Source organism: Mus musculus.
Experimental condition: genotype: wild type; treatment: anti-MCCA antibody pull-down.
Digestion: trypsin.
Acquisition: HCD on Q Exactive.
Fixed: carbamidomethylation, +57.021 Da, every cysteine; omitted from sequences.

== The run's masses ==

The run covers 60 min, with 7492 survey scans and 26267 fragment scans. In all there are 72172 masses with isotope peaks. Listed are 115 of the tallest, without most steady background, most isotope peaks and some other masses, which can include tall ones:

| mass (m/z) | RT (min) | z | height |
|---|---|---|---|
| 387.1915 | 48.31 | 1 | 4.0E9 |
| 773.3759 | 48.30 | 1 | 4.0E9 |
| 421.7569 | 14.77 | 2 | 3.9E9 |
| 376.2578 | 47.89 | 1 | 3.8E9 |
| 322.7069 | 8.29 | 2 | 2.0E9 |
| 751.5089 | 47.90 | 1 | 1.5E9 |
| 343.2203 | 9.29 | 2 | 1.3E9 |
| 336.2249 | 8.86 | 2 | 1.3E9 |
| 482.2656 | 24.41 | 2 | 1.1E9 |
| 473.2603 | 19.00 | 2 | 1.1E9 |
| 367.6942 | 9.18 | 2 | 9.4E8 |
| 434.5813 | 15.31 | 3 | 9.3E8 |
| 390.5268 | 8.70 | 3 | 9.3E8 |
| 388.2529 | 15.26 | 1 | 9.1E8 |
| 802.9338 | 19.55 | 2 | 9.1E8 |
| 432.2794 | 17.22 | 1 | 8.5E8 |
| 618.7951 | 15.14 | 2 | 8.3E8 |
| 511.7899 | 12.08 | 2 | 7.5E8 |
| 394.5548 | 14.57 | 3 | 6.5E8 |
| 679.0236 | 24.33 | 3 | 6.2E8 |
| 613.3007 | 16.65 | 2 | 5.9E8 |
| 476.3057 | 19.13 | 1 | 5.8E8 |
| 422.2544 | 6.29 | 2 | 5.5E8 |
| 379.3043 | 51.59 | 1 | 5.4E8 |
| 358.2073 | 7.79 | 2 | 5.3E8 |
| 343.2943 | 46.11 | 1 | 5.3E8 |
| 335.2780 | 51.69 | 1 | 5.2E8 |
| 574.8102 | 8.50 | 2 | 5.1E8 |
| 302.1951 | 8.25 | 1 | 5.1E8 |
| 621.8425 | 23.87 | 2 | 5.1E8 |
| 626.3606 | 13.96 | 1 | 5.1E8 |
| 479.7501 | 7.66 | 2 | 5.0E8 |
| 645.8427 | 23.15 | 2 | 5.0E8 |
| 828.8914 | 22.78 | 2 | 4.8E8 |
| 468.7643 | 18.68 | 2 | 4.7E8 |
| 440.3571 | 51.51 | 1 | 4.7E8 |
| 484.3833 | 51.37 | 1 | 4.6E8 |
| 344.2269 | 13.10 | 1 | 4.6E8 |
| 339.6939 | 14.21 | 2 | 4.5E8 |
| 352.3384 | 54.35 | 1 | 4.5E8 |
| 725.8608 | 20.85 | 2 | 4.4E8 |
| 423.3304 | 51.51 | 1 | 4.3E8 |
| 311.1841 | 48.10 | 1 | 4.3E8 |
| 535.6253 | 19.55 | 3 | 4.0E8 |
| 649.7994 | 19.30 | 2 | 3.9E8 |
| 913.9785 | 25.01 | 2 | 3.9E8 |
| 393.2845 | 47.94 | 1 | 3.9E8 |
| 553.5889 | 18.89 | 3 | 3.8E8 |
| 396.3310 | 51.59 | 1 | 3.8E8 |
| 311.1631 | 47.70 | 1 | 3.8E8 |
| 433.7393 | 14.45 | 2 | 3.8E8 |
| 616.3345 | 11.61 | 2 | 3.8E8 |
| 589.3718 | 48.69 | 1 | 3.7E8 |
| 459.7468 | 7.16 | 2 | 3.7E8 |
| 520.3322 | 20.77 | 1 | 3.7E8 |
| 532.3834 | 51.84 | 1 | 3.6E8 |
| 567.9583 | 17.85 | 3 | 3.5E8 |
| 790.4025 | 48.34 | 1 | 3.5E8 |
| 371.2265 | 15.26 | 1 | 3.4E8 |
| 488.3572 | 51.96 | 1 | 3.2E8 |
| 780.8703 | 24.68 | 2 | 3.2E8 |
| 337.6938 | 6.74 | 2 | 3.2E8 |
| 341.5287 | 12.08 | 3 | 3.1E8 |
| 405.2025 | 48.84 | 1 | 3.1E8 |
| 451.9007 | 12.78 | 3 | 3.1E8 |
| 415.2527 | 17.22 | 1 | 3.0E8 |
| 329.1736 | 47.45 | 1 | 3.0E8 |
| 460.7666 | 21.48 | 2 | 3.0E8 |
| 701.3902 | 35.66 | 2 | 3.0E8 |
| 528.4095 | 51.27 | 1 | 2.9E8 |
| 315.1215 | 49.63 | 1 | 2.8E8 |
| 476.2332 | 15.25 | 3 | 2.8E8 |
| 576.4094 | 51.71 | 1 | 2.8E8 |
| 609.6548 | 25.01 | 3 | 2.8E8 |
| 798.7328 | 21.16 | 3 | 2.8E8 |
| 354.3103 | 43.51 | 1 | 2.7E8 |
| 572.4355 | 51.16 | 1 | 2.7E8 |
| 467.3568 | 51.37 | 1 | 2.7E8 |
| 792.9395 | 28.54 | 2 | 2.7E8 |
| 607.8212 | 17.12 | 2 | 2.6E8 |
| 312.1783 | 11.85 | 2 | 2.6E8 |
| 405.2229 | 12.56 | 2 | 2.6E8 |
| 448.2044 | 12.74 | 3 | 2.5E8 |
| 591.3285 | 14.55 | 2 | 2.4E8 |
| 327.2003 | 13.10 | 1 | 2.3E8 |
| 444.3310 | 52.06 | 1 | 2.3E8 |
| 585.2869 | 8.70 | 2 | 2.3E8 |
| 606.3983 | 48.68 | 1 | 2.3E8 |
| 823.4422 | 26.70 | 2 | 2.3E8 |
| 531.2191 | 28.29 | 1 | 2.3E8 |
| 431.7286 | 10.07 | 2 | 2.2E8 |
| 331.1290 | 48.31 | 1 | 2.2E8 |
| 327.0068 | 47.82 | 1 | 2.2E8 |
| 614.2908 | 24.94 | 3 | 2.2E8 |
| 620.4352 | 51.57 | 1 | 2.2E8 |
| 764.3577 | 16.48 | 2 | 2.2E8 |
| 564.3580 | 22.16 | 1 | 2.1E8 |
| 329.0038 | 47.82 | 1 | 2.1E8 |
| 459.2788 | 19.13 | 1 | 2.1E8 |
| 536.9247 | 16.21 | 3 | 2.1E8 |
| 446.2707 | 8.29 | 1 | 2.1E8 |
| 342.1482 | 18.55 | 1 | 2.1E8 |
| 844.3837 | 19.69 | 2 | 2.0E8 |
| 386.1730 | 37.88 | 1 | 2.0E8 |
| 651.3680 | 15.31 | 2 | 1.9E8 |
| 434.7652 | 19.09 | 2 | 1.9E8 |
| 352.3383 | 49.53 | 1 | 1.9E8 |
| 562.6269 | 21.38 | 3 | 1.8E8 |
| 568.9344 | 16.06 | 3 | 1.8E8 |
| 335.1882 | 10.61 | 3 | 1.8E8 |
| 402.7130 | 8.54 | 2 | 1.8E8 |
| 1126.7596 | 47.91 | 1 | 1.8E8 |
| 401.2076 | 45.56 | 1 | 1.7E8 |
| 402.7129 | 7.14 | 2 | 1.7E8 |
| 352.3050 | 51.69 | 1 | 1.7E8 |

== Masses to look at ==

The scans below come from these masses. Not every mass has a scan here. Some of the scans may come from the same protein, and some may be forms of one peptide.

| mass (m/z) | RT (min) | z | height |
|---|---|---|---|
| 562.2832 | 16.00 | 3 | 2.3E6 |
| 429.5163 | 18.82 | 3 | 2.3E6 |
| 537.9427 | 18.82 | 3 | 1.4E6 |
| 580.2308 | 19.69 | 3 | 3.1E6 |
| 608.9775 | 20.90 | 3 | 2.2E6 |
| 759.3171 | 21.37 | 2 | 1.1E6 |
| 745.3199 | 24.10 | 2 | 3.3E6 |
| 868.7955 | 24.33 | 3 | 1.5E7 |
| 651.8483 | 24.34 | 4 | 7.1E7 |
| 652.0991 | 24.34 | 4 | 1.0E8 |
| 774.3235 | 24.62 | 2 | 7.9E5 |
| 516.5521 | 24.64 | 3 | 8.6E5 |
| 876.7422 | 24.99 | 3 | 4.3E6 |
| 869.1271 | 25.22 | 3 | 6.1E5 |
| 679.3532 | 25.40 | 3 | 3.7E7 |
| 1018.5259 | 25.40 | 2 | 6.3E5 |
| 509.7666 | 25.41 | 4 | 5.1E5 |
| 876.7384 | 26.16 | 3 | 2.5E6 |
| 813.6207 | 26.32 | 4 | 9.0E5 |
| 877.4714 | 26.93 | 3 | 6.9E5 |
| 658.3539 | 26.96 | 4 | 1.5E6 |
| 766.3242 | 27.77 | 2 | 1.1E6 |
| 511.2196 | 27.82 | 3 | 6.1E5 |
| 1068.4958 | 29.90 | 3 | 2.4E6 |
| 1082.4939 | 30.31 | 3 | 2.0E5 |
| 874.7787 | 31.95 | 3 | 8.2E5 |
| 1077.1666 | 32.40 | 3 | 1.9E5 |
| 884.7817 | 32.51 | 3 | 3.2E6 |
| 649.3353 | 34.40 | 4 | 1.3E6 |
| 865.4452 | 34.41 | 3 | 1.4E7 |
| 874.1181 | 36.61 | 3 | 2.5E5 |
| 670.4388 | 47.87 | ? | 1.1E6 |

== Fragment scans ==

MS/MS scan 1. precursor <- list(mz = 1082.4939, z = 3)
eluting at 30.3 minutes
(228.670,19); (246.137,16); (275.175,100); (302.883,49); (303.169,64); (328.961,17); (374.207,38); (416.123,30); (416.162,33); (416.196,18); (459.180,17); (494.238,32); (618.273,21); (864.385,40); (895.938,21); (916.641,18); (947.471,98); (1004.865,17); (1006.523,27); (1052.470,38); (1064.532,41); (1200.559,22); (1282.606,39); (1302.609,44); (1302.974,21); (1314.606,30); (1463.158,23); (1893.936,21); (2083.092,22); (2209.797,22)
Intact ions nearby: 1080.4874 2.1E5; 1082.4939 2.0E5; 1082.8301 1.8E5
Fragment annotation: y4 (494.238) | y8 (864.385) | y10 (1052.470) | y12 (1302.609) | y19 (1893.936) | y19++ (947.471) | y25++ (1314.606) | b2 (303.169) | b3 (374.207) | b5 (618.273) | y25-CH4SO++ (1282.606) | y28-H2O++ (1463.158) | a2 (275.175)
Best hit: (+26)-IYAEDPDNNFM(ox)PGAGPLVHLSTPSADMSTR
Reliability: less likely
Next best: (+26)-IYAEDP(ox)DNNFMPGAGPLVHLSTPSADMSTR [less likely]
The peaks do not settle the modification site.

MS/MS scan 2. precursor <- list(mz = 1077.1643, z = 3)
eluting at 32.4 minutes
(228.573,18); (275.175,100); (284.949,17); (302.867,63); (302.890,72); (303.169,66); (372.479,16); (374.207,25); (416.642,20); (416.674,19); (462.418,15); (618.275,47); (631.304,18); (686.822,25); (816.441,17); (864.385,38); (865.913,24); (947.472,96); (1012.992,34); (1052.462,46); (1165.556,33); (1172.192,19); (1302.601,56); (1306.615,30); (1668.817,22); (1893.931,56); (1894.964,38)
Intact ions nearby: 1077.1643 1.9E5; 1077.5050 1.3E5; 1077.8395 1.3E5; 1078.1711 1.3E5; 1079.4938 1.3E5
Fragment annotation: y8 (864.385) | y10 (1052.462) | y11 (1165.556) | y12 (1302.601) | y16 (1668.817) | y19 (1893.931) | y19++ (947.472) | y20++ (1012.992) | y25++ (1306.615) | b2 (303.169) | b3 (374.207) | b5 (618.275) | a2 (275.175)
Best hit: (+26)-IYAEDPDNNFMPGAGPLVHLSTPSADMSTR
Reliability: about even

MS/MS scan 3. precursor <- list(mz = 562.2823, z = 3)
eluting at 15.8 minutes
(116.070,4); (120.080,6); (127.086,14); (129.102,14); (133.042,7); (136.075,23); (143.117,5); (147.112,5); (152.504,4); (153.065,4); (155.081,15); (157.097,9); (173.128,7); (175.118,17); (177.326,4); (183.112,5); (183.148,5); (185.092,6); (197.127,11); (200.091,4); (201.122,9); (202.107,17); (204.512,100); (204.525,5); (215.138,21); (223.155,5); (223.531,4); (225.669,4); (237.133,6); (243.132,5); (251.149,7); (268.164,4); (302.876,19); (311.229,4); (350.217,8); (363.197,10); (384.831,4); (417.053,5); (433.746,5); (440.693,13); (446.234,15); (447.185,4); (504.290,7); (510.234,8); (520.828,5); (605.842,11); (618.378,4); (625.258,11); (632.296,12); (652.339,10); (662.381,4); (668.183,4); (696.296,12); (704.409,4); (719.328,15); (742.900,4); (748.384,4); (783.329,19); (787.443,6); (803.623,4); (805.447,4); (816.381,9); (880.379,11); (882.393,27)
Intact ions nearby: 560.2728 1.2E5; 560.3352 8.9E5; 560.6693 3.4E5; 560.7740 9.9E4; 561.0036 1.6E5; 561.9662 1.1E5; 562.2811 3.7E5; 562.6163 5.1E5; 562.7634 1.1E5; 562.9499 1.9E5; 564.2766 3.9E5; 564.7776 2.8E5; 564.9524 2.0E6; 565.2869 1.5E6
Fragment annotation: y1 (175.118) | y3 (363.197) | y4 (510.234) | y5 (625.258) | y6 (696.296) | y7 (783.329) | y8 (880.379) | y8++ (440.693) | b2 (155.081) | b3 (268.164) | b5 (504.290) | b7 (704.409) | b8 (805.447) | y4-CH4SO (446.234) | y6-CH4SO (632.296) | y7-CH4SO (719.328) | y8-CH4SO (816.381) | b8-H2O (787.443) | a2 (127.086) | LVH internal (350.217)
Best hit: GPLVHLSTPSADM(ox)STR
Reliability: almost certain

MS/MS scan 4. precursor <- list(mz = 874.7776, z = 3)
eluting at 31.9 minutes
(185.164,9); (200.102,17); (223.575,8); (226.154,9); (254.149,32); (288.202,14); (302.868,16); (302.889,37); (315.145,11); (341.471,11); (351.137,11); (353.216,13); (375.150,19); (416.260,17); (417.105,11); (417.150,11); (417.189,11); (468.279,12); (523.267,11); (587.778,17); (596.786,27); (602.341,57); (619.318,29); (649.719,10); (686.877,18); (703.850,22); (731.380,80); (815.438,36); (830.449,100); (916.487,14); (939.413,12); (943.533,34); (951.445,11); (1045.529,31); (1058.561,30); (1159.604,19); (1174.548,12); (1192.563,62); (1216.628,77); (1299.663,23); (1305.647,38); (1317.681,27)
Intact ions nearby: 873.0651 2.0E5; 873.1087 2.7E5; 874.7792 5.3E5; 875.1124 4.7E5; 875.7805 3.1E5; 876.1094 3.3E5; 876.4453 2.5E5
Fragment annotation: y2 (288.202) | y3 (416.260) | y4 (602.341) | y5 (731.380) | y6 (830.449) | y7 (943.533) | y8 (1058.561) | y9 (1159.604) | y10 (1216.628) | y11 (1317.681) | b10 (1192.563) | b10++ (596.786) | b11 (1305.647) | b12++ (703.850) | y11-H2O (1299.663) | b10-H2O (1174.548) | b10-H2O++ (587.778) | WQ internal (315.145) | TGTD internal (375.150)
Best hit: (fo)-LQVEHPVTEMITGTDLVEWQLR
Reliability: about even

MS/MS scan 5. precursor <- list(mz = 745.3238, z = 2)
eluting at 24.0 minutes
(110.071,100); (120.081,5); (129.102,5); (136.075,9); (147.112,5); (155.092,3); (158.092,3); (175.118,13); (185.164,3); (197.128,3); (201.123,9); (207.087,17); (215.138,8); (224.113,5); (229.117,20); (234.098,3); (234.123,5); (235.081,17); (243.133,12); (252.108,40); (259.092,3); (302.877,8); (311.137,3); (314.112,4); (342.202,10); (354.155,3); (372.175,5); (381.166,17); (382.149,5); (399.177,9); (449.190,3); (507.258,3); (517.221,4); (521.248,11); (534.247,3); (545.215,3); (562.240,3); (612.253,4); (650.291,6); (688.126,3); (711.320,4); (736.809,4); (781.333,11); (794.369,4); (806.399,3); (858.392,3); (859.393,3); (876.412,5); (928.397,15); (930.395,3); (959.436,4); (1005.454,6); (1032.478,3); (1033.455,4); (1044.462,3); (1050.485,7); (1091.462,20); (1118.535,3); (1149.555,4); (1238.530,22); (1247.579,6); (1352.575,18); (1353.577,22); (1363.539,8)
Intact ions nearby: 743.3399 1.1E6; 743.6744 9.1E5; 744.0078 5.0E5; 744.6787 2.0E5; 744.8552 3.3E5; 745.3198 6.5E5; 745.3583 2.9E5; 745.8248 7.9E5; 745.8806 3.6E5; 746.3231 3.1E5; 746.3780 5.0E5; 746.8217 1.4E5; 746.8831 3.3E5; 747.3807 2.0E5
Fragment annotation: y1 (175.118) | y4 (521.248) | y5 (650.291) | y6 (781.333) | y7 (928.397) | y8 (1091.462) | y9 (1238.530) | y10 (1352.575) | b2 (252.108) | b3 (399.177) | b4 (562.240) | y1-NH3 (158.092) | b2-H2O (234.098) | b2-NH3 (235.081) | b3-H2O (381.166) | b3-NH3 (382.149) | b4-NH3 (545.215) | a2 (224.113) | a4 (534.247) | p-NH3++ (736.809) | FY internal (311.137) | immonium H (110.071) | immonium F (120.081) | immonium Y (136.075) | y10 isotope (1353.577)
Best hit: HNFYFMEMNTR
Reliability: highly likely

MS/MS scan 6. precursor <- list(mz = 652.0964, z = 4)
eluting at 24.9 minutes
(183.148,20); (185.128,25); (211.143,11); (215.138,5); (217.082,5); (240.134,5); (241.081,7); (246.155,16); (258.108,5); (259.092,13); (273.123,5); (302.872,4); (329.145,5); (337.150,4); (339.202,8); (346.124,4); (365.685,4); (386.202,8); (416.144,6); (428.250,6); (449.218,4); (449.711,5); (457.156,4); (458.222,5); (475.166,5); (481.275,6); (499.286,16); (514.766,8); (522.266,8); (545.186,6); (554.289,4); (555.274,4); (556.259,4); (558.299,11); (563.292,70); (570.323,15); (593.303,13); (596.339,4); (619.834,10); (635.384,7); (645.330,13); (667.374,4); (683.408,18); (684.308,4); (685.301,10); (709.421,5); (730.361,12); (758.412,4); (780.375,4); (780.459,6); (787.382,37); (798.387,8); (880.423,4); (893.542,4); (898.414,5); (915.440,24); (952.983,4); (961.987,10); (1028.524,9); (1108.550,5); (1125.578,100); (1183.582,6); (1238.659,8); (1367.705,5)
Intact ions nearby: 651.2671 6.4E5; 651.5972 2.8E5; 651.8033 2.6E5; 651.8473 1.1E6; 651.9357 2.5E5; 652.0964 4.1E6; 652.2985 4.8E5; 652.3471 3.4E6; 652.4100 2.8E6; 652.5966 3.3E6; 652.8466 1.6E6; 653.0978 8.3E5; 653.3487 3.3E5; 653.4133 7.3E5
Fragment annotation: y2 (246.155) | y4 (522.266) | y5 (593.303) | y6 (730.361) | y6++ (365.685) | y7 (787.382) | y8 (915.440) | y8++ (458.222) | y9 (1028.524) | y9++ (514.766) | y10 (1125.578) | y10++ (563.292) | y17++ (961.987) | b2 (185.128) | b6 (570.323) | b7 (683.408) | b8 (780.459) | b9 (893.542) | b12 (1238.659) | b12++ (619.834) | b13 (1367.705) | y8-NH3 (898.414) | y8-H2O++ (449.218) | y8-NH3++ (449.711) | y10-NH3 (1108.550) | y10-H2O++ (554.289) | y17-H2O++ (952.983) | IP-CO internal (183.148) | IP internal (211.143) | SQ(deam) internal (217.082) | Q(deam)E-H2O internal (241.081) | AGE internal (258.108) | Q(deam)E internal (259.092) | AAGE internal (329.145) | PLQ internal (339.202) | SQ(deam)E internal (346.124) | AGEK internal (386.202) | GEKI internal (428.250) | SQ(deam)EE internal (475.166) | PLSQ(deam)E internal (556.259) | PLSQ(deam)EE internal (685.301)
Best hit: IAAGEKIPLSQ(deam)EEIPLQGHAFEAR
Reliability: about even
Next best: IAAGEKIPLSQEEIPLQGHAFEAR with an M+1 precursor [less likely]
Either deamidation, or the instrument picked a heavier isotope.

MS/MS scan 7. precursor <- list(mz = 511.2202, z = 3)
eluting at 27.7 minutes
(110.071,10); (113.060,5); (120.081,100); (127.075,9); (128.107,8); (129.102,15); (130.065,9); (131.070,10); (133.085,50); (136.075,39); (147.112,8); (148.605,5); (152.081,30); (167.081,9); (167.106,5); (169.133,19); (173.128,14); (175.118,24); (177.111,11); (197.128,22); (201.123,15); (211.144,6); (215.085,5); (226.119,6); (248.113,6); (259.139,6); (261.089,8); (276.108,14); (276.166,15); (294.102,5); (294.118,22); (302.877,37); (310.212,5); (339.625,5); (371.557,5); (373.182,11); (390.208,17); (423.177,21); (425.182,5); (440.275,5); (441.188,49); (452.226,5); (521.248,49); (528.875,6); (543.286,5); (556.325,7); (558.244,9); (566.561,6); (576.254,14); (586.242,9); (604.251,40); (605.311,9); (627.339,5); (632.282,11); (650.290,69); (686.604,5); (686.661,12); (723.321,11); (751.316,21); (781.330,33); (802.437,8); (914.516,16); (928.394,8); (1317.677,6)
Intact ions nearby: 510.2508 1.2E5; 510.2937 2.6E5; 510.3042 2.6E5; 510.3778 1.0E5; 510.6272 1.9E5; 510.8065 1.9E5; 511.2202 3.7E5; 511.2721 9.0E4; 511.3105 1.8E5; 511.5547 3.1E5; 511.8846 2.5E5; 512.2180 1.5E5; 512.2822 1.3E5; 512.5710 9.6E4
Relative to scan 5, this peptide measures about 42.01 Da heavier. Shared peaks include that scan's y1, y4, y5, y6 and y7. Shifted by that mass: scan 5's b2 to 294.118, b3 to 441.188, b4 to 604.251.
Fragment annotation: y1 (175.118) | y2 (276.166) | y3 (390.208) | y4 (521.248) | y5 (650.290) | y6 (781.330) | y7 (928.394) | b2 (294.118) | b3 (441.188) | b4 (604.251) | b5 (751.316) | y2-NH3 (259.139) | y3-NH3 (373.182) | y5-H2O (632.282) | b2-H2O (276.108) | b3-H2O (423.177) | b4-H2O (586.242) | a1 (152.081) | a4 (576.254) | a5 (723.321) | ME internal (261.089) | NFY internal (425.182) | immonium H (110.071) | immonium F (120.081) | immonium Y (136.075)
Best hit: (ac)-HNFYFMEMNTR
Reliability: highly likely

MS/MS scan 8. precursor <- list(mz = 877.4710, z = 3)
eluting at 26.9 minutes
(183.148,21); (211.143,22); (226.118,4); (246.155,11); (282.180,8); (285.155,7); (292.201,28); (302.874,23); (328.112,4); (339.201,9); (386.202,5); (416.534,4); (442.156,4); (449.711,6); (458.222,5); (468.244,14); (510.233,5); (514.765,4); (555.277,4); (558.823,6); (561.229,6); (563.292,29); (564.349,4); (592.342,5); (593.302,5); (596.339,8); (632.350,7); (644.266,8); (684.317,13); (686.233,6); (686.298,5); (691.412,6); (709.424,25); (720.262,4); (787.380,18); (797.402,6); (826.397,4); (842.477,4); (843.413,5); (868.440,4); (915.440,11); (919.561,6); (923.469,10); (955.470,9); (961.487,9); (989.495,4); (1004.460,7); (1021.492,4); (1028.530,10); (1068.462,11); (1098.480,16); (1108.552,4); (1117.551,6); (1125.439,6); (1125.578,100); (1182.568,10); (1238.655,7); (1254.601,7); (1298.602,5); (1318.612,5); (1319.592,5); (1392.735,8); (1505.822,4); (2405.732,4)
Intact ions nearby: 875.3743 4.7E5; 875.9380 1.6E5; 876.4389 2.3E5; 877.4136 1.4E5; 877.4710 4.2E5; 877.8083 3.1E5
Fragment annotation: y2 (246.155) | y5 (593.302) | y7 (787.380) | y8 (915.440) | y8++ (458.222) | y9 (1028.530) | y9++ (514.765) | y10 (1125.578) | y10++ (563.292) | y11 (1238.655) | y17++ (961.487) | b2 (211.143) | b3 (282.180) | b4 (339.201) | b5 (468.244) | b6 (596.339) | b7 (709.424) | b9 (919.561) | b12++ (632.350) | b13 (1392.735) | b14 (1505.822) | y8-NH3++ (449.711) | y10-NH3 (1108.552) | b7-H2O (691.412) | b11-H2O++ (558.823) | a2 (183.148) | AGEK internal (386.202) | PLSQE internal (555.277) | PLSQEE internal (684.317)
Best hit: (+26)-IAAGEKIPLSQEEIPLQGHAFEAR
Reliability: highly likely

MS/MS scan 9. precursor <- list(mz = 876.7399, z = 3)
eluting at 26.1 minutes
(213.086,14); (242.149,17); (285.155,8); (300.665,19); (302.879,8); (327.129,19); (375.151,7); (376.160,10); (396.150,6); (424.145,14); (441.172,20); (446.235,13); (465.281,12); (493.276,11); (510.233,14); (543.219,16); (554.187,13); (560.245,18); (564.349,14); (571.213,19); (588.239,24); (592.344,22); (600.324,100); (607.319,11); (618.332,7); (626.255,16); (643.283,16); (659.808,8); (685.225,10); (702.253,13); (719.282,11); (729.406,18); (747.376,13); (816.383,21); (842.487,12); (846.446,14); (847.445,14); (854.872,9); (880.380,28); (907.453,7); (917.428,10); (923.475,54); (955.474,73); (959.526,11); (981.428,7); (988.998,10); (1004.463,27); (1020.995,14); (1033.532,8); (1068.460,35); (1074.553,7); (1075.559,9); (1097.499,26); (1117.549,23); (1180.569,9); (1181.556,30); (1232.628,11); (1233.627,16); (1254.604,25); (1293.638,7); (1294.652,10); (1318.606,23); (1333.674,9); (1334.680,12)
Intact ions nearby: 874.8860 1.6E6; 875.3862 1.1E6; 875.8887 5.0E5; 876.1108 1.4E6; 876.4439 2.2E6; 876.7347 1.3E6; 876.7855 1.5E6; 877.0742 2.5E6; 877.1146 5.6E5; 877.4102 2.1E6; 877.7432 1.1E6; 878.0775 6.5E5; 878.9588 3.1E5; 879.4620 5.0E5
Fragment annotation: y4 (510.233) | y8 (880.380) | y9 (981.428) | y10 (1068.460) | y12 (1318.606) | y12++ (659.808) | y19++ (955.474) | y20++ (1020.995) | b2 (213.086) | b3 (327.129) | b4 (441.172) | b5 (588.239) | b6 (719.282) | y4-CH4SO (446.235) | y8-CH4SO (816.383) | y9-CH4SO (917.428) | y10-CH4SO (1004.463) | y11-CH4SO (1117.549) | y12-CH4SO (1254.604) | y19-CH4SO++ (923.475) | y20-CH4SO++ (988.998) | b4-NH3 (424.145) | b5-NH3 (571.213) | b6-NH3 (702.253) | a5 (560.245) | NNF internal (376.160) | PGAGPL internal (493.276)
Best hit: PDNNFMPGAGPLVHLSTPSADM(ox)STR
Reliability: highly likely

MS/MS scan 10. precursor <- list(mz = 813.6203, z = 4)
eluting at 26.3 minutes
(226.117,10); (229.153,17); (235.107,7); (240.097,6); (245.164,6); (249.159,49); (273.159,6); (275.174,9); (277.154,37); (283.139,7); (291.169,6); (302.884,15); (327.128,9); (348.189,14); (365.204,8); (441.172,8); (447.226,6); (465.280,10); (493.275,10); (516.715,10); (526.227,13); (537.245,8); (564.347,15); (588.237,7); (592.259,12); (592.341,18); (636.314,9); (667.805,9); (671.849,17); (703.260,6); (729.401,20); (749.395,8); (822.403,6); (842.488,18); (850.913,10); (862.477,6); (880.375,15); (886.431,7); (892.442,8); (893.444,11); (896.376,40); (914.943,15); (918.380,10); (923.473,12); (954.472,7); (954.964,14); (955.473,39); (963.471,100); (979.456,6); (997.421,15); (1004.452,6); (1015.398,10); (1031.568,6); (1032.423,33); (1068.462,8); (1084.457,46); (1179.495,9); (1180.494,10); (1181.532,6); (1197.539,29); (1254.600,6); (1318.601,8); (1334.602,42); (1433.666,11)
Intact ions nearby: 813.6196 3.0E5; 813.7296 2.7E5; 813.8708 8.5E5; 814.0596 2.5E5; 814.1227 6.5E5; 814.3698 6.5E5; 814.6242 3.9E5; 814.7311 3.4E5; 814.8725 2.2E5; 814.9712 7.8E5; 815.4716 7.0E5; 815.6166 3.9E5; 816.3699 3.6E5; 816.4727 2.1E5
Fragment annotation: y4 (526.227) | y8 (896.376) | y9 (997.421) | y10 (1084.457) | y11 (1197.539) | y12 (1334.602) | y12++ (667.805) | y13 (1433.666) | y15++ (822.403) | y16++ (850.913) | y17++ (886.431) | y18++ (914.943) | y19++ (963.471) | b2 (277.154) | b3 (348.189) | b5 (592.259) | b8 (918.380) | b9 (1032.423) | b10 (1179.495) | y19-H2O++ (954.472) | y19-NH3++ (954.964) | b9-NH3 (1015.398) | a2 (249.159) | PGA internal (226.117) | YA internal (235.107) | PGAG internal (283.139) | PDN internal (327.128) | PDNN internal (441.172) | PGAGPL internal (493.275) | PDNNF internal (588.237) | b10 isotope (1180.494)
Best hit: IYAEDPDNNFM(ox)PGAGPLVHLSTPSADM(diox)STR
Reliability: more likely than not
Next best: IYAEDPDNNFMP(ox)GAGPLVHLSTPSADM(diox)STR [less likely]
The peaks do not settle the modification site.

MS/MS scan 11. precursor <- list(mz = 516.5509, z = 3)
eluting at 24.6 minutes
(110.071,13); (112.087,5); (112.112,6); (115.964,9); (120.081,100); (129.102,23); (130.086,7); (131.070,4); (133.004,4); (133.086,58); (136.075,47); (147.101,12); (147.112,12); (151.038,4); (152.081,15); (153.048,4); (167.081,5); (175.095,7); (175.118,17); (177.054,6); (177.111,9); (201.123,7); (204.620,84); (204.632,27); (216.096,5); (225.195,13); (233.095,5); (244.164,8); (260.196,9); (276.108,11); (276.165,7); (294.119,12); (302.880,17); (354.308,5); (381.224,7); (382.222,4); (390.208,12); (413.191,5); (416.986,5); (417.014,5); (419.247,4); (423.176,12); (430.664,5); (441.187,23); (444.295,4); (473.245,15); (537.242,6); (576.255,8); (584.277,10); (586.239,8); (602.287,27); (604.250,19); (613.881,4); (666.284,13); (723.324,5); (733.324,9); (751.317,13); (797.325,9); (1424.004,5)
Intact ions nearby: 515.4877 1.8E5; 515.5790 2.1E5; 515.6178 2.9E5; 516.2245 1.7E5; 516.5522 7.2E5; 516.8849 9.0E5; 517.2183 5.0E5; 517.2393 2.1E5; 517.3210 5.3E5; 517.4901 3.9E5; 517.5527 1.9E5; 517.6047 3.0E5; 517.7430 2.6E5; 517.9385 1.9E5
Compared with scan 7, this peptide measures about 15.99 Da heavier. The peaks in common include scan 7's b2, b3, b4, b5, y1, y2 and y3. Moved by the same mass: scan 7's y4 to 537.242, y5 to 666.284, y6 to 797.325.
Fragment annotation: y1 (175.118) | y2 (276.165) | y3 (390.208) | y4 (537.242) | y5 (666.284) | y6 (797.325) | b2 (294.119) | b3 (441.187) | b4 (604.250) | b5 (751.317) | y4-CH4SO (473.245) | y5-CH4SO (602.287) | y6-CH4SO (733.324) | b2-H2O (276.108) | b3-H2O (423.176) | b4-H2O (586.239) | a1 (152.081) | a3 (413.191) | a4 (576.255) | a5 (723.324) | NT internal (216.096) | immonium H (110.071) | immonium R-NH3 (112.087) | immonium F (120.081) | immonium Y (136.075)
Best hit: (ac)-HNFYFMEM(ox)NTR
Reliability: highly likely

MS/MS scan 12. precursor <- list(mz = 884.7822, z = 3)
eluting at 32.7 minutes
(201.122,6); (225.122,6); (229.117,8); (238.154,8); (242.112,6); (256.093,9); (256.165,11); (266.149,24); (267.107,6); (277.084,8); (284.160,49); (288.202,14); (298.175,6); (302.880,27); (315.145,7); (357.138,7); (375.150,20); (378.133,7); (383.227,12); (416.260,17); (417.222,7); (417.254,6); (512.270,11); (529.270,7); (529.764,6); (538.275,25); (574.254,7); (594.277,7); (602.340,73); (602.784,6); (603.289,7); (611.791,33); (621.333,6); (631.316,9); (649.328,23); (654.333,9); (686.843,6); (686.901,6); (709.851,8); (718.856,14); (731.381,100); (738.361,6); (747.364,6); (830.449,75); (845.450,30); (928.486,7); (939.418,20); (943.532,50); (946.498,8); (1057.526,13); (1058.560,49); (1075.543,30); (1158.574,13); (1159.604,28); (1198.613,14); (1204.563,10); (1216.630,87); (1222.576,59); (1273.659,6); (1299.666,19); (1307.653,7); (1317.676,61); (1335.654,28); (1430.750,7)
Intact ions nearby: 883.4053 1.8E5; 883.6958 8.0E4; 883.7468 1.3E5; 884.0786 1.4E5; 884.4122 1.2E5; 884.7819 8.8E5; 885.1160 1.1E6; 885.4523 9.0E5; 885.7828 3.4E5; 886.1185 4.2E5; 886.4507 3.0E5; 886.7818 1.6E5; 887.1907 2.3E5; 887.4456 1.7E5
Fragment annotation: y2 (288.202) | y3 (416.260) | y4 (602.340) | y5 (731.381) | y6 (830.449) | y7 (943.532) | y8 (1058.560) | y9 (1159.604) | y10 (1216.630) | y11 (1317.676) | y12 (1430.750) | b2 (284.160) | b3 (383.227) | b4 (512.270) | b5 (649.328) | b7 (845.450) | b8 (946.498) | b9 (1075.543) | b9++ (538.275) | b10 (1222.576) | b10++ (611.791) | b11 (1335.654) | b12++ (718.856) | b13++ (747.364) | y10-H2O (1198.613) | y11-H2O (1299.666) | b2-H2O (266.149) | b5-H2O (631.316) | b8-H2O (928.486) | b9-H2O (1057.526) | b9-H2O++ (529.270) | b9-NH3++ (529.764) | b10-CH4SO (1158.574) | b10-H2O (1204.563) | b10-H2O++ (602.784) | b12-H2O++ (709.851) | b13-H2O++ (738.361) | a2 (256.165) | a5 (621.333) | a11 (1307.653) | VT internal (201.122) | VE internal (229.117) | EH internal (267.107) | EM(ox) internal (277.084) | PVT internal (298.175) | WQ internal (315.145) | TGTD internal (375.150) | TEM(ox) internal (378.133) | PVTEM(ox) internal (574.254) | b10-H2O++ isotope (603.289)
Best hit: (ac)-LQVEHPVTEM(ox)ITGTDLVEWQLR
Reliability: more likely than not

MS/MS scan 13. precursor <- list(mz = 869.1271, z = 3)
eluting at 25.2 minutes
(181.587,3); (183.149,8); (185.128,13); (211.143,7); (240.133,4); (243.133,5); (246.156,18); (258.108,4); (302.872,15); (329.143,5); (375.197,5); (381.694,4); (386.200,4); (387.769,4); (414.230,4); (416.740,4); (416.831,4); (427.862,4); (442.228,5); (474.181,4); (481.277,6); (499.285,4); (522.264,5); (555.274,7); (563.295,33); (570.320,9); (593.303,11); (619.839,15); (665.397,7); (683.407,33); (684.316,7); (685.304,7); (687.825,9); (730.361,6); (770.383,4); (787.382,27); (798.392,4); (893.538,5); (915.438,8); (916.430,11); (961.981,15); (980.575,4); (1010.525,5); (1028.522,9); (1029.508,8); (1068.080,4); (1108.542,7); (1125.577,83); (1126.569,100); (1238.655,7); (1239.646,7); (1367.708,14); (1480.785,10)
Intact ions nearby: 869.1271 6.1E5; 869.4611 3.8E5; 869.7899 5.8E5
Compared with scan 8, this peptide measures about 25.03 Da lighter. The peaks in common include scan 8's y2, y5, y7, y8, y9, y10 and y10++. Moved by the same mass, divided by the ion's charge: scan 8's b12++ to 619.839, b13 to 1367.708, b14 to 1480.785.
Fragment annotation: y2 (246.156) | y3 (375.197) | y4 (522.264) | y5 (593.303) | y6 (730.361) | y7 (787.382) | y8 (915.438) | y9 (1028.522) | y10 (1125.577) | y10++ (563.295) | y17++ (961.981) | b2 (185.128) | b5 (442.228) | b6 (570.320) | b7 (683.407) | b9 (893.538) | b10 (980.575) | b12 (1238.655) | b12++ (619.839) | b13 (1367.708) | b14 (1480.785) | y10-NH3 (1108.542) | b7-H2O (665.397) | a5 (414.230) | IP-CO internal (183.149) | IP internal (211.143) | EI internal (243.133) | AGE internal (258.108) | AAGE internal (329.143) | AGEK internal (386.200) | PLSQ(deam)EE internal (685.304)
Best hit: IAAGEKIPLSQ(deam)EEIPLQGHAFEAR
Reliability: highly likely

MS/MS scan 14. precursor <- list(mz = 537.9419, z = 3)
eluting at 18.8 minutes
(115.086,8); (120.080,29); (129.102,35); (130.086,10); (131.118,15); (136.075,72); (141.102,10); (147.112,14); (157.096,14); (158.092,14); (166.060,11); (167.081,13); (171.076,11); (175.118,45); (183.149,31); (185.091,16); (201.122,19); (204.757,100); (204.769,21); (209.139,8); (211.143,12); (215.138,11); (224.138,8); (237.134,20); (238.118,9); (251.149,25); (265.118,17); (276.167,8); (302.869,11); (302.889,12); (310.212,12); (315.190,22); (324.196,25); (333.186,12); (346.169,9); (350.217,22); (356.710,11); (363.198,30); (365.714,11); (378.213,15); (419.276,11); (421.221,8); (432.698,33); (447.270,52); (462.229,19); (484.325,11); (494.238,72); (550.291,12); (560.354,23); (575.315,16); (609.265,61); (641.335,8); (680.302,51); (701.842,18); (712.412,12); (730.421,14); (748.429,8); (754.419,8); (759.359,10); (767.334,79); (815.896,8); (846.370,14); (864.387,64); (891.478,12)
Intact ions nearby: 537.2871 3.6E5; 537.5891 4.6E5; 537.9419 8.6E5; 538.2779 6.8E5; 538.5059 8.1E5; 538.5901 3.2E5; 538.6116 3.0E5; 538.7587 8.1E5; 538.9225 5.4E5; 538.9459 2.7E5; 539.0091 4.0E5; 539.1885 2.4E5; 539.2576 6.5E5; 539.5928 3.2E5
Fragment annotation: y1 (175.118) | y2 (276.167) | y3 (363.198) | y4 (494.238) | y5 (609.265) | y6 (680.302) | y7 (767.334) | y8 (864.387) | y8++ (432.698) | b2 (211.143) | b3 (310.212) | b4 (447.270) | b4++ (224.138) | b5 (560.354) | b6++ (324.196) | b7 (748.429) | y1-NH3 (158.092) | y3-NH3 (346.169) | y8-H2O (846.370) | b6-H2O++ (315.190) | b7-H2O (730.421) | b7-H2O++ (365.714) | a2 (183.149) | a4 (419.276) | PS-CO internal (157.096) | PS-H2O internal (167.081) | PS internal (185.091) | LS internal (201.122) | VH-CO internal (209.139) | VH internal (237.134) | HL internal (251.149) | LVH internal (350.217)
Best hit: PLVHLSTPSADMSTR
Reliability: almost certain

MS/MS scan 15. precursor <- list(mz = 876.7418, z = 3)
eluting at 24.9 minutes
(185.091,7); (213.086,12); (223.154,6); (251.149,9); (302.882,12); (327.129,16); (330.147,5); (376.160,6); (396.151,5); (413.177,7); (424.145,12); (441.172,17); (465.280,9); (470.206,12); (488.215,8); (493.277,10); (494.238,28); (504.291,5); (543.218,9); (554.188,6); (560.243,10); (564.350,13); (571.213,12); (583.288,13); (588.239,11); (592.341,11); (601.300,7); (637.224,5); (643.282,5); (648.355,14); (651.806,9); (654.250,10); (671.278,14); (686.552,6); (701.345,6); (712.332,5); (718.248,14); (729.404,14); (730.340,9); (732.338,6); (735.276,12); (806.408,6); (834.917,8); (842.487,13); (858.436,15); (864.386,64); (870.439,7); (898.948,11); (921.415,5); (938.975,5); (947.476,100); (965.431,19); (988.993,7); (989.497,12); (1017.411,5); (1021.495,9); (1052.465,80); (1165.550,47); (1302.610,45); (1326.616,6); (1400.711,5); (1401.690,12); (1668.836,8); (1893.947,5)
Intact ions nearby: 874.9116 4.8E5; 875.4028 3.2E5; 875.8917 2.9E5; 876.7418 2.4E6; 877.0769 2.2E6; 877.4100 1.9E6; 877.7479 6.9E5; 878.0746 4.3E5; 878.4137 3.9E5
Same precursor as scan 9. A modification may sit on another residue here, which would move the fragments between the two sites. Shared peaks include scan 9's b2, b3, b4 and b5.
Fragment annotation: y4 (494.238) | y8 (864.386) | y9 (965.431) | y10 (1052.465) | y11 (1165.550) | y12 (1302.610) | y12++ (651.806) | y13 (1401.690) | y13++ (701.345) | y15++ (806.408) | y16 (1668.836) | y16++ (834.917) | y17++ (870.439) | y18++ (898.948) | y19 (1893.947) | y19++ (947.476) | b2 (213.086) | b3 (327.129) | b4 (441.172) | b5 (588.239) | b6 (735.276) | b10 (1017.411) | b13 (1326.616) | b14++ (732.338) | b4-NH3 (424.145) | b5-NH3 (571.213) | b6-CH4SO (671.278) | b6-NH3 (718.248) | a2 (185.091) | a4 (413.177) | a5 (560.243) | HL-CO internal (223.154) | HL internal (251.149) | NNF internal (376.160) | PGAGPL internal (493.277)
Best hit: PDNNFM(ox)PGAGPLVHLSTPSADMSTR
Reliability: almost certain

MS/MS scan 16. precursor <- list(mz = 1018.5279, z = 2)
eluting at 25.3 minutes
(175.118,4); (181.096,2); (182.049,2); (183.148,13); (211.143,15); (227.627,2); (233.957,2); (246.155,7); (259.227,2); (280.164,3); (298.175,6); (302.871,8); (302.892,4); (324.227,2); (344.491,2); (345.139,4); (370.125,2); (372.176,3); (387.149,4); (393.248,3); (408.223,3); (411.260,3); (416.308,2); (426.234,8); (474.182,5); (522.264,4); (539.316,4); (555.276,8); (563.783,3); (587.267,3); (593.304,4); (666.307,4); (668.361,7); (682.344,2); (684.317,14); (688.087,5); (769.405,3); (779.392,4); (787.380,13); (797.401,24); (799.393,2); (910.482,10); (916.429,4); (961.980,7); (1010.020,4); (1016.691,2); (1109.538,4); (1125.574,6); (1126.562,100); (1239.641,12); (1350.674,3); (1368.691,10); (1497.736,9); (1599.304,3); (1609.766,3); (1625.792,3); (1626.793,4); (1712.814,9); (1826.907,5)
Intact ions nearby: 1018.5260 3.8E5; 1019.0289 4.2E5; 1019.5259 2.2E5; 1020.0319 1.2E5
Against scan 13, this peptide measures about 569.32 Da lighter. Shared peaks include scan 13's y2, y4, y5, y7 and y17++. Shifted by that mass: that scan's b9 to 324.227 (b3 here), b10 to 411.260 (b4 here).
Fragment annotation: y1 (175.118) | y2 (246.155) | y4 (522.264) | y5 (593.304) | y7 (787.380) | y8 (916.429) | y10 (1126.562) | y10++ (563.783) | y11 (1239.641) | y12 (1368.691) | y13 (1497.736) | y14 (1625.792) | y15 (1712.814) | y17++ (961.980) | b2 (211.143) | b3 (324.227) | b4 (411.260) | b5 (539.316) | b6 (668.361) | b7 (797.401) | b8 (910.482) | y10-NH3 (1109.538) | y10-NH3++ (555.276) | y12-H2O (1350.674) | b4-H2O (393.248) | b7-H2O (779.392) | a2 (183.148) | a7 (769.405) | p-NH3++ (1010.020) | PLS-H2O internal (280.164) | PLS internal (298.175) | SQE internal (345.139) | EEI internal (372.176) | QEE internal (387.149) | PLSQ internal (426.234) | SQEE internal (474.182) | PLSQEE internal (684.317) | y14 isotope (1626.793)
Best hit: IPLSQEEIPLQ(deam)GHAFEAR
Reliability: almost certain

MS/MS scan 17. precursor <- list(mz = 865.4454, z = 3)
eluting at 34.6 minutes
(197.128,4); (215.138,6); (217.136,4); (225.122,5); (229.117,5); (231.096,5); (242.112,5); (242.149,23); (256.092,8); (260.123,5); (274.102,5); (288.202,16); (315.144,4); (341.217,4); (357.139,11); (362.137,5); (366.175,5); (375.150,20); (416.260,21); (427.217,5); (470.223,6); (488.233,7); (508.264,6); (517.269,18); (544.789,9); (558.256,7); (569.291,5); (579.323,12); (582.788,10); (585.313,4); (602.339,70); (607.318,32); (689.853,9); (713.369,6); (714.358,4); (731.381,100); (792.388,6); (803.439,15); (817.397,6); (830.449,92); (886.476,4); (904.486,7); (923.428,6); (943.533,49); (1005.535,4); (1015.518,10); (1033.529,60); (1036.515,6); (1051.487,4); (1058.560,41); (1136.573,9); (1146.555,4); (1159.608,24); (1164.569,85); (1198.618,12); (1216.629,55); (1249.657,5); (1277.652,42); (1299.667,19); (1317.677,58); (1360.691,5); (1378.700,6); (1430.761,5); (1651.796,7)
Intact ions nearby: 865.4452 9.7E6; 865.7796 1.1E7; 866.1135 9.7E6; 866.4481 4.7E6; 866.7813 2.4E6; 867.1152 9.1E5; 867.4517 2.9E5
Fragment annotation: y2 (288.202) | y3 (416.260) | y4 (602.339) | y5 (731.381) | y6 (830.449) | y7 (943.533) | y8 (1058.560) | y9 (1159.608) | y10 (1216.629) | y11 (1317.677) | y12 (1430.761) | b2 (242.149) | b3 (341.217) | b5 (607.318) | b7 (803.439) | b8 (904.486) | b9 (1033.529) | b9++ (517.269) | b10 (1164.569) | b10++ (582.788) | b11 (1277.652) | b12 (1378.700) | b12++ (689.853) | b15 (1651.796) | y4-NH3 (585.313) | y5-H2O (713.369) | y5-NH3 (714.358) | y10-H2O (1198.618) | y11-H2O (1299.667) | b2-NH3 (225.122) | b8-H2O (886.476) | b9-H2O (1015.518) | b9-H2O++ (508.264) | b10-H2O (1146.555) | b12-H2O (1360.691) | b15-H2O++ (817.397) | a5 (579.323) | a9 (1005.535) | a10 (1136.573) | a11 (1249.657) | PV internal (197.128) | IT internal (215.138) | VE internal (229.117) | TE internal (231.096) | TGT-H2O internal (242.112) | GTD-H2O internal (256.092) | TGT internal (260.123) | GTD internal (274.102) | WQ internal (315.144) | TEM internal (362.137) | VEH internal (366.175) | TGTD internal (375.150) | PVTE internal (427.217) | PVTEM internal (558.256)
Best hit: LQVEHPVTEMITGTDLVEWQLR
Reliability: almost certain

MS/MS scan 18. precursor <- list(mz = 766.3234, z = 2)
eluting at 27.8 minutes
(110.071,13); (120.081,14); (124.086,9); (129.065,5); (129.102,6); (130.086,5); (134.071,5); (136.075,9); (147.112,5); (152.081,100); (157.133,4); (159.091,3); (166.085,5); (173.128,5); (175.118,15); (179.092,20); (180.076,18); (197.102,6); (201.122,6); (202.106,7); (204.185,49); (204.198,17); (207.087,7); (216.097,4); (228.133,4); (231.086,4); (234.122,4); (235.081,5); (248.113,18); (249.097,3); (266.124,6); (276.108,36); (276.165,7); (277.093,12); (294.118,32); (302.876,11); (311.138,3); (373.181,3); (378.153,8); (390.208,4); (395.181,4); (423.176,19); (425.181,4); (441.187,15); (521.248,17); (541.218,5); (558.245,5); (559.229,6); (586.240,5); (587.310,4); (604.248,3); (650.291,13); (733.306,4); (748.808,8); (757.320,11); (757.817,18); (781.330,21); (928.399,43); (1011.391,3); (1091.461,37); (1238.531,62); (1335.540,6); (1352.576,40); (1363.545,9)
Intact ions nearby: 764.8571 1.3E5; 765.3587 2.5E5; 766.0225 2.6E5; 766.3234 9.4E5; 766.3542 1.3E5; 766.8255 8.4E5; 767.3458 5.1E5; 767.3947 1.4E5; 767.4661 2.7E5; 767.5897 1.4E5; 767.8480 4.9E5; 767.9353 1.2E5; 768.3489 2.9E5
Same neutral mass as scan 7, at another charge and at about the same time. Recurring here: scan 7's b4, y1, y2, y3, y4, y5, y6 and y7.
Fragment annotation: y1 (175.118) | y2 (276.165) | y3 (390.208) | y4 (521.248) | y5 (650.291) | y6 (781.330) | y7 (928.399) | y8 (1091.461) | y9 (1238.531) | y10 (1352.576) | b1 (180.076) | b2 (294.118) | b3 (441.187) | b4 (604.248) | b7 (1011.391) | y3-NH3 (373.181) | y10-NH3 (1335.540) | b2-H2O (276.108) | b2-NH3 (277.093) | b3-H2O (423.176) | b4-H2O (586.240) | b5-H2O (733.306) | a1 (152.081) | a2 (266.124) | p-H2O++ (757.320) | p-NH3++ (757.817) | NT internal (216.097) | FY internal (311.138) | NFY internal (425.181) | immonium H (110.071) | immonium F (120.081) | immonium Y (136.075)
Best hit: (ac)-HNFYFMEMNTR
Reliability: highly likely

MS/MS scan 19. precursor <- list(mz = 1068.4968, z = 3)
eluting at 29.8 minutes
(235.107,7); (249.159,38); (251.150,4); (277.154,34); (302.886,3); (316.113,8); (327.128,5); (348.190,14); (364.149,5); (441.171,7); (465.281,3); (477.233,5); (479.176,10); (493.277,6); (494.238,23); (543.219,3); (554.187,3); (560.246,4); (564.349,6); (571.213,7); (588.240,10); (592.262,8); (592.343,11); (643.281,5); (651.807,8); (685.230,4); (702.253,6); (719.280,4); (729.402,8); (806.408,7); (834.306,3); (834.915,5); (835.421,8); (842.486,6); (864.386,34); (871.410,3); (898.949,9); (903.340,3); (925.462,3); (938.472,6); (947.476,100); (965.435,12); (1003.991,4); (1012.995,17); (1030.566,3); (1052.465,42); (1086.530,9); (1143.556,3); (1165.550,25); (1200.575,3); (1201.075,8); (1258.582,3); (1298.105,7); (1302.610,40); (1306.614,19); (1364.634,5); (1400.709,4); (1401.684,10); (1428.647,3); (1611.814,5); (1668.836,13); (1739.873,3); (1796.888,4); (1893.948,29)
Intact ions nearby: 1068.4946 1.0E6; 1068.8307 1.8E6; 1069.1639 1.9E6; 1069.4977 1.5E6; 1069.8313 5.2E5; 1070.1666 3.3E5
Compared with scan 15, this peptide measures about 575.26 Da heavier. Shared peaks include that scan's y12++, y13, y15++, y16, y16++, y18++, y19 and y19++.
Fragment annotation: y4 (494.238) | y8 (864.386) | y9 (965.435) | y10 (1052.465) | y11 (1165.550) | y12 (1302.610) | y12++ (651.807) | y13 (1401.684) | y15 (1611.814) | y15++ (806.408) | y16 (1668.836) | y16++ (834.915) | y17 (1739.873) | y18 (1796.888) | y18++ (898.949) | y19 (1893.948) | y19++ (947.476) | y20++ (1012.995) | y21++ (1086.530) | y22++ (1143.556) | y23++ (1200.575) | y25++ (1306.614) | y27++ (1428.647) | b2 (277.154) | b3 (348.190) | b4 (477.233) | b5 (592.262) | b25++ (1298.105) | y19-H2O++ (938.472) | y20-H2O++ (1003.991) | a2 (249.159) | YA internal (235.107) | HL internal (251.150) | AED internal (316.113) | PDN internal (327.128) | YAE internal (364.149) | PDNN internal (441.171) | YAED internal (479.176) | PGAGPL internal (493.277) | PDNNF internal (588.240) | PDNNFM internal (719.280) | y16++ isotope (835.421) | y23++ isotope (1201.075)
Best hit: IYAEDPDNNFMPGAGPLVHLSTPSADMSTR
Reliability: almost certain

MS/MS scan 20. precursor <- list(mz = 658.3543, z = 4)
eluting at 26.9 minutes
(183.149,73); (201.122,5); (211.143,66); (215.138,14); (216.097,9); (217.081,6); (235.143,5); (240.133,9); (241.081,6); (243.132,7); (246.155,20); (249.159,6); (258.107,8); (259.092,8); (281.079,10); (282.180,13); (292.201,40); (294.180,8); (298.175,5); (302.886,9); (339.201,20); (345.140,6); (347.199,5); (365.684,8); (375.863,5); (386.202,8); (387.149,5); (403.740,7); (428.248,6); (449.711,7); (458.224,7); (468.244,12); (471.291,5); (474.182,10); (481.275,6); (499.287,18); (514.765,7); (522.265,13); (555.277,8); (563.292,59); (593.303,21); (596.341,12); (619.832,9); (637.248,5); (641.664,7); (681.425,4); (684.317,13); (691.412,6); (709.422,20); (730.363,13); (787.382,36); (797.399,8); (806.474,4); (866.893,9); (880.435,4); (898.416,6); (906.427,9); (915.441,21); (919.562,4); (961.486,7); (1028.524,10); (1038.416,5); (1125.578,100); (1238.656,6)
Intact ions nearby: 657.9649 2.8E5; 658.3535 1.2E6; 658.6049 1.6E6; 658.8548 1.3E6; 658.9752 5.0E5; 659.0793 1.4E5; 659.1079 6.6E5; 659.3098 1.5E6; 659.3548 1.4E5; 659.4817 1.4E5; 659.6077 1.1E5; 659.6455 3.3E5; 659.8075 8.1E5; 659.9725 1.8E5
The same neutral mass as scan 8, in a different charge state and at about the same time. Recurring here: that scan's y8, y8++, y9, y9++, y10, y10++, y11 and y17++.
Fragment annotation: y2 (246.155) | y4 (522.265) | y5 (593.303) | y6 (730.363) | y6++ (365.684) | y7 (787.382) | y8 (915.441) | y8++ (458.224) | y9 (1028.524) | y9++ (514.765) | y10 (1125.578) | y10++ (563.292) | y10+++ (375.863) | y11 (1238.656) | y11++ (619.832) | y17++ (961.486) | b2 (211.143) | b3 (282.180) | b4 (339.201) | b5 (468.244) | b6 (596.341) | b7 (709.422) | b8 (806.474) | b8++ (403.740) | b9 (919.562) | y8-NH3 (898.416) | y8-NH3++ (449.711) | b7-H2O (691.412) | a2 (183.149) | a7 (681.425) | LS internal (201.122) | EI-CO internal (215.138) | SQ internal (216.097) | EE-H2O internal (241.081) | EI internal (243.132) | QE internal (258.107) | EE internal (259.092) | PLS internal (298.175) | SQE internal (345.140) | AGEK internal (386.202) | QEE internal (387.149) | GEKI internal (428.248) | SQEE internal (474.182) | PLSQE internal (555.277) | PLSQEE internal (684.317)
Best hit: (+26)-IAAGEKIPLSQEEIPLQGHAFEAR
Reliability: highly likely

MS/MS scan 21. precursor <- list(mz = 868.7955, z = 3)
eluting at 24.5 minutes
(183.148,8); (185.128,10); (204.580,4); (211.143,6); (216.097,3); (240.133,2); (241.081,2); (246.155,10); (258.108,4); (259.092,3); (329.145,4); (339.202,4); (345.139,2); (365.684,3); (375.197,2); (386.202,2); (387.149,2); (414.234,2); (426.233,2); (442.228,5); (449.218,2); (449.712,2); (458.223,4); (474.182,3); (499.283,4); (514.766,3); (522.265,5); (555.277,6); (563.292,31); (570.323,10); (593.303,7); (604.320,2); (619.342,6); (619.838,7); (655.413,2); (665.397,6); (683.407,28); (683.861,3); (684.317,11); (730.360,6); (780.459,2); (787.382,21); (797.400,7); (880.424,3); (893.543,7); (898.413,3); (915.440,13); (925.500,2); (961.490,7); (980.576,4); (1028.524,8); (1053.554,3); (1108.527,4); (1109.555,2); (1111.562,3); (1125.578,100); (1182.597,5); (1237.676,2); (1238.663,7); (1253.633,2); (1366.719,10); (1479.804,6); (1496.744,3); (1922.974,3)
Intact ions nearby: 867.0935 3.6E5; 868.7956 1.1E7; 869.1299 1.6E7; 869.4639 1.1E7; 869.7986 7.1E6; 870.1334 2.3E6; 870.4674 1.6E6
Compared with scan 13, this peptide measures about 0.99 Da lighter. The peaks in common include that scan's y4, y5, y6, y7, y8, y9, y10 and y10++. Shifted by that mass, divided by the ion's charge: that scan's b12 to 1237.676, b12++ to 619.342, b13 to 1366.719, b14 to 1479.804, y17++ to 961.490.
Fragment annotation: y2 (246.155) | y3 (375.197) | y4 (522.265) | y5 (593.303) | y6 (730.360) | y6++ (365.684) | y7 (787.382) | y8 (915.440) | y8++ (458.223) | y9 (1028.524) | y9++ (514.766) | y10 (1125.578) | y10++ (563.292) | y11 (1238.663) | y11++ (619.838) | y13 (1496.744) | y17++ (961.490) | b2 (185.128) | b5 (442.228) | b6 (570.323) | b7 (683.407) | b8 (780.459) | b9 (893.543) | b10 (980.576) | b12 (1237.676) | b12++ (619.342) | b13 (1366.719) | b13++ (683.861) | b14 (1479.804) | y8-NH3 (898.413) | y8-H2O++ (449.218) | y8-NH3++ (449.712) | b7-H2O (665.397) | a5 (414.234) | a7 (655.413) | IP-CO internal (183.148) | IP internal (211.143) | SQ internal (216.097) | EE-H2O internal (241.081) | QE internal (258.108) | EE internal (259.092) | AAGE internal (329.145) | PLQ internal (339.202) | SQE internal (345.139) | AGEK internal (386.202) | QEE internal (387.149) | PLSQ internal (426.233) | SQEE internal (474.182) | PLSQE internal (555.277) | PLQGHA internal (604.320) | PLSQEE internal (684.317)
Best hit: IAAGEKIPLSQEEIPLQGHAFEAR
Reliability: almost certain

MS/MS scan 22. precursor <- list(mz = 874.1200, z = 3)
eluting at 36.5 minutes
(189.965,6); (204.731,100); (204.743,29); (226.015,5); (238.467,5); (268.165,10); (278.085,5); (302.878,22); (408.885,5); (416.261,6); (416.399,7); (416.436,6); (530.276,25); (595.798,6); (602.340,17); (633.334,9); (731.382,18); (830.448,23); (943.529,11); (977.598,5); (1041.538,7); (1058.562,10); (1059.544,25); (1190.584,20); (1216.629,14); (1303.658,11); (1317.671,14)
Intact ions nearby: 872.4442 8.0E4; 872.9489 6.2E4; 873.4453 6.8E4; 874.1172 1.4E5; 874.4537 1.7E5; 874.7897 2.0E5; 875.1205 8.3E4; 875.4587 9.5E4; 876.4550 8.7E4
Relative to scan 17, the neutral mass is about 26.02 Da heavier. Recurring here: scan 17's y3, y4, y5, y6, y7, y8, y10 and y11. Moved by the same mass, divided by the ion's charge: that scan's b2 to 268.165, b5 to 633.334, b9 to 1059.544, b9++ to 530.276, b10 to 1190.584.
Fragment annotation: y3 (416.261) | y4 (602.340) | y5 (731.382) | y6 (830.448) | y7 (943.529) | y8 (1058.562) | y10 (1216.629) | y11 (1317.671) | b2 (268.165) | b5 (633.334) | b9 (1059.544) | b9++ (530.276) | b10 (1190.584) | b10++ (595.798) | b11 (1303.658) | b9-H2O (1041.538)
Best hit: (+26)-LQVEHPVTEMITGTDLVEWQLR
Reliability: highly likely

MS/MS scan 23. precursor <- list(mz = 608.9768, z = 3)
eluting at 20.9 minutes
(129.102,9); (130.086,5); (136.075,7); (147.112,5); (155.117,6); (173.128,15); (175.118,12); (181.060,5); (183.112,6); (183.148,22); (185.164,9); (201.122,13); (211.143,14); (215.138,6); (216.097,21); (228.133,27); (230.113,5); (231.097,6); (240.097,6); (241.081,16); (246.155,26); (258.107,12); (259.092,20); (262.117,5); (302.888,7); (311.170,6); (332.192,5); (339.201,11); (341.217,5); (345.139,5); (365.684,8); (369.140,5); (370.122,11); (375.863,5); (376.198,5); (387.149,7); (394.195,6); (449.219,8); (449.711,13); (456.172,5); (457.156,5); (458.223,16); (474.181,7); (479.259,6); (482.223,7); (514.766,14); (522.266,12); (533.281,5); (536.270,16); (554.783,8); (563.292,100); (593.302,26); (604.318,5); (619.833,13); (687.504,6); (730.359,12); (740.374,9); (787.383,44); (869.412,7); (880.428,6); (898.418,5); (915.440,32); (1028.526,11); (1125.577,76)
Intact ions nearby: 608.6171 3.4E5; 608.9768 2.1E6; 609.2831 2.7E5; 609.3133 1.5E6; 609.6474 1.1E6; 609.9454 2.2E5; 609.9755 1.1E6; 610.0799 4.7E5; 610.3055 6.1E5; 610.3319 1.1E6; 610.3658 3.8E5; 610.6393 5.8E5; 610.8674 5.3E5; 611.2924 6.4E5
Against scan 21, the neutral mass is about 779.46 Da lighter. The peaks in common include scan 21's y6++, y7, y8, y9, y9++, y10, y10++ and y11++. Moved by the same mass: scan 21's b10 to 201.122 (b2 here), b12 to 458.223 (b4 here).
Fragment annotation: y1 (175.118) | y2 (246.155) | y4 (522.266) | y5 (593.302) | y6 (730.359) | y6++ (365.684) | y7 (787.383) | y7++ (394.195) | y8 (915.440) | y9 (1028.526) | y9++ (514.766) | y10 (1125.577) | y10++ (563.292) | y11++ (619.833) | b2 (201.122) | b4 (458.223) | y8-NH3 (898.418) | y8-H2O++ (449.219) | y8-NH3++ (449.711) | y10-NH3++ (554.783) | b2-H2O (183.112) | b3-H2O (311.170) | a2 (173.128) | IP-CO internal (183.148) | IP internal (211.143) | SQ internal (216.097) | QE-CO internal (230.113) | EE-CO internal (231.097) | QE-H2O internal (240.097) | EE-H2O internal (241.081) | QE internal (258.107) | EE internal (259.092) | PLQ internal (339.201) | SQE internal (345.139) | QEE-H2O internal (369.140) | QEE internal (387.149) | SQEE internal (474.181) | PLQGH internal (533.281) | PLQGHA internal (604.318)
Best hit: LSQEEIPLQGHAFEAR
Reliability: almost certain

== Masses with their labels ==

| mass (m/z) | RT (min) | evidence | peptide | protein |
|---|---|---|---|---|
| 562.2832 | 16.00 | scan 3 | GPLVHLSTPSADM(ox)STR | Mccc1 |
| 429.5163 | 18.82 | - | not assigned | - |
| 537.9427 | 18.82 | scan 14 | PLVHLSTPSADMSTR | Mccc1 |
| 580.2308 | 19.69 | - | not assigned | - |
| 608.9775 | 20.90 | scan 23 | LSQEEIPLQGHAFEAR | Mccc1 |
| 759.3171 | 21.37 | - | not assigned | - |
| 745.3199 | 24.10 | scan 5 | HNFYFMEMNTR | Mccc1 |
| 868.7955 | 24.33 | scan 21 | IAAGEKIPLSQEEIPLQGHAFEAR | Mccc1 |
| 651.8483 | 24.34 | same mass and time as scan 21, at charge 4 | IAAGEKIPLSQEEIPLQGHAFEAR | Mccc1 |
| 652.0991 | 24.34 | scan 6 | IAAGEKIPLSQ(deam)EEIPLQGHAFEAR (uncertain) | Mccc1 |
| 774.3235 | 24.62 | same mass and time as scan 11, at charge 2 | (ac)-HNFYFMEM(ox)NTR | Mccc1 |
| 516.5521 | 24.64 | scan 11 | (ac)-HNFYFMEM(ox)NTR | Mccc1 |
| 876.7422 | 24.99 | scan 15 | PDNNFM(ox)PGAGPLVHLSTPSADMSTR | Mccc1 |
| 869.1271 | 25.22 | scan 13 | IAAGEKIPLSQ(deam)EEIPLQGHAFEAR | Mccc1 |
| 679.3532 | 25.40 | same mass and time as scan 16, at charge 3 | IPLSQEEIPLQ(deam)GHAFEAR | Mccc1 |
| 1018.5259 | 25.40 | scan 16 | IPLSQEEIPLQ(deam)GHAFEAR | Mccc1 |
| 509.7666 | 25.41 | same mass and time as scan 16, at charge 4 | IPLSQEEIPLQ(deam)GHAFEAR | Mccc1 |
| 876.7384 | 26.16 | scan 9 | PDNNFMPGAGPLVHLSTPSADM(ox)STR | Mccc1 |
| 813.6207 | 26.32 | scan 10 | IYAEDPDNNFM(ox)PGAGPLVHLSTPSADM(diox)STR (site uncertain) | Mccc1 |
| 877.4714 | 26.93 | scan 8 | (+26)-IAAGEKIPLSQEEIPLQGHAFEAR | Mccc1 |
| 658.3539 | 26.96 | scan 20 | (+26)-IAAGEKIPLSQEEIPLQGHAFEAR | Mccc1 |
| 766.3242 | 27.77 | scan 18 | (ac)-HNFYFMEMNTR | Mccc1 |
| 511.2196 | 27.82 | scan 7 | (ac)-HNFYFMEMNTR | Mccc1 |
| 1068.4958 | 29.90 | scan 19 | IYAEDPDNNFMPGAGPLVHLSTPSADMSTR | Mccc1 |
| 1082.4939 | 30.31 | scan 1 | (+26)-IYAEDPDNNFM(ox)PGAGPLVHLSTPSADMSTR (only a guess) | Mccc1, if the peptide is right |
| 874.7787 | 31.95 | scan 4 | (fo)-LQVEHPVTEMITGTDLVEWQLR (only a guess) | Mccc1, if the peptide is right |
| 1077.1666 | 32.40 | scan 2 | (+26)-IYAEDPDNNFMPGAGPLVHLSTPSADMSTR (only a guess) | Mccc1, if the peptide is right |
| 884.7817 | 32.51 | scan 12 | (ac)-LQVEHPVTEM(ox)ITGTDLVEWQLR (uncertain) | Mccc1, if the peptide is right |
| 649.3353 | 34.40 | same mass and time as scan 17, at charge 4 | LQVEHPVTEMITGTDLVEWQLR | Mccc1 |
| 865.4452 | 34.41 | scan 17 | LQVEHPVTEMITGTDLVEWQLR | Mccc1 |
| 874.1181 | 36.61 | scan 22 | (+26)-LQVEHPVTEMITGTDLVEWQLR | Mccc1 |
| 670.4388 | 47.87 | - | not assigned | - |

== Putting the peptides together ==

- Scans 3, 5, 6, 7, 8, 9, 10, 11, 13, 14, 15, 16, 17, 18, 19, 20, 21, 22 and 23: 9 peptides of Methylcrotonoyl-CoA carboxylase subunit alpha, mitochondrial (Mccc1, Q99MR8). These scans cover residues 325-411 of its 717 residues. Scans 1, 2, 4 and 12 may belong here too.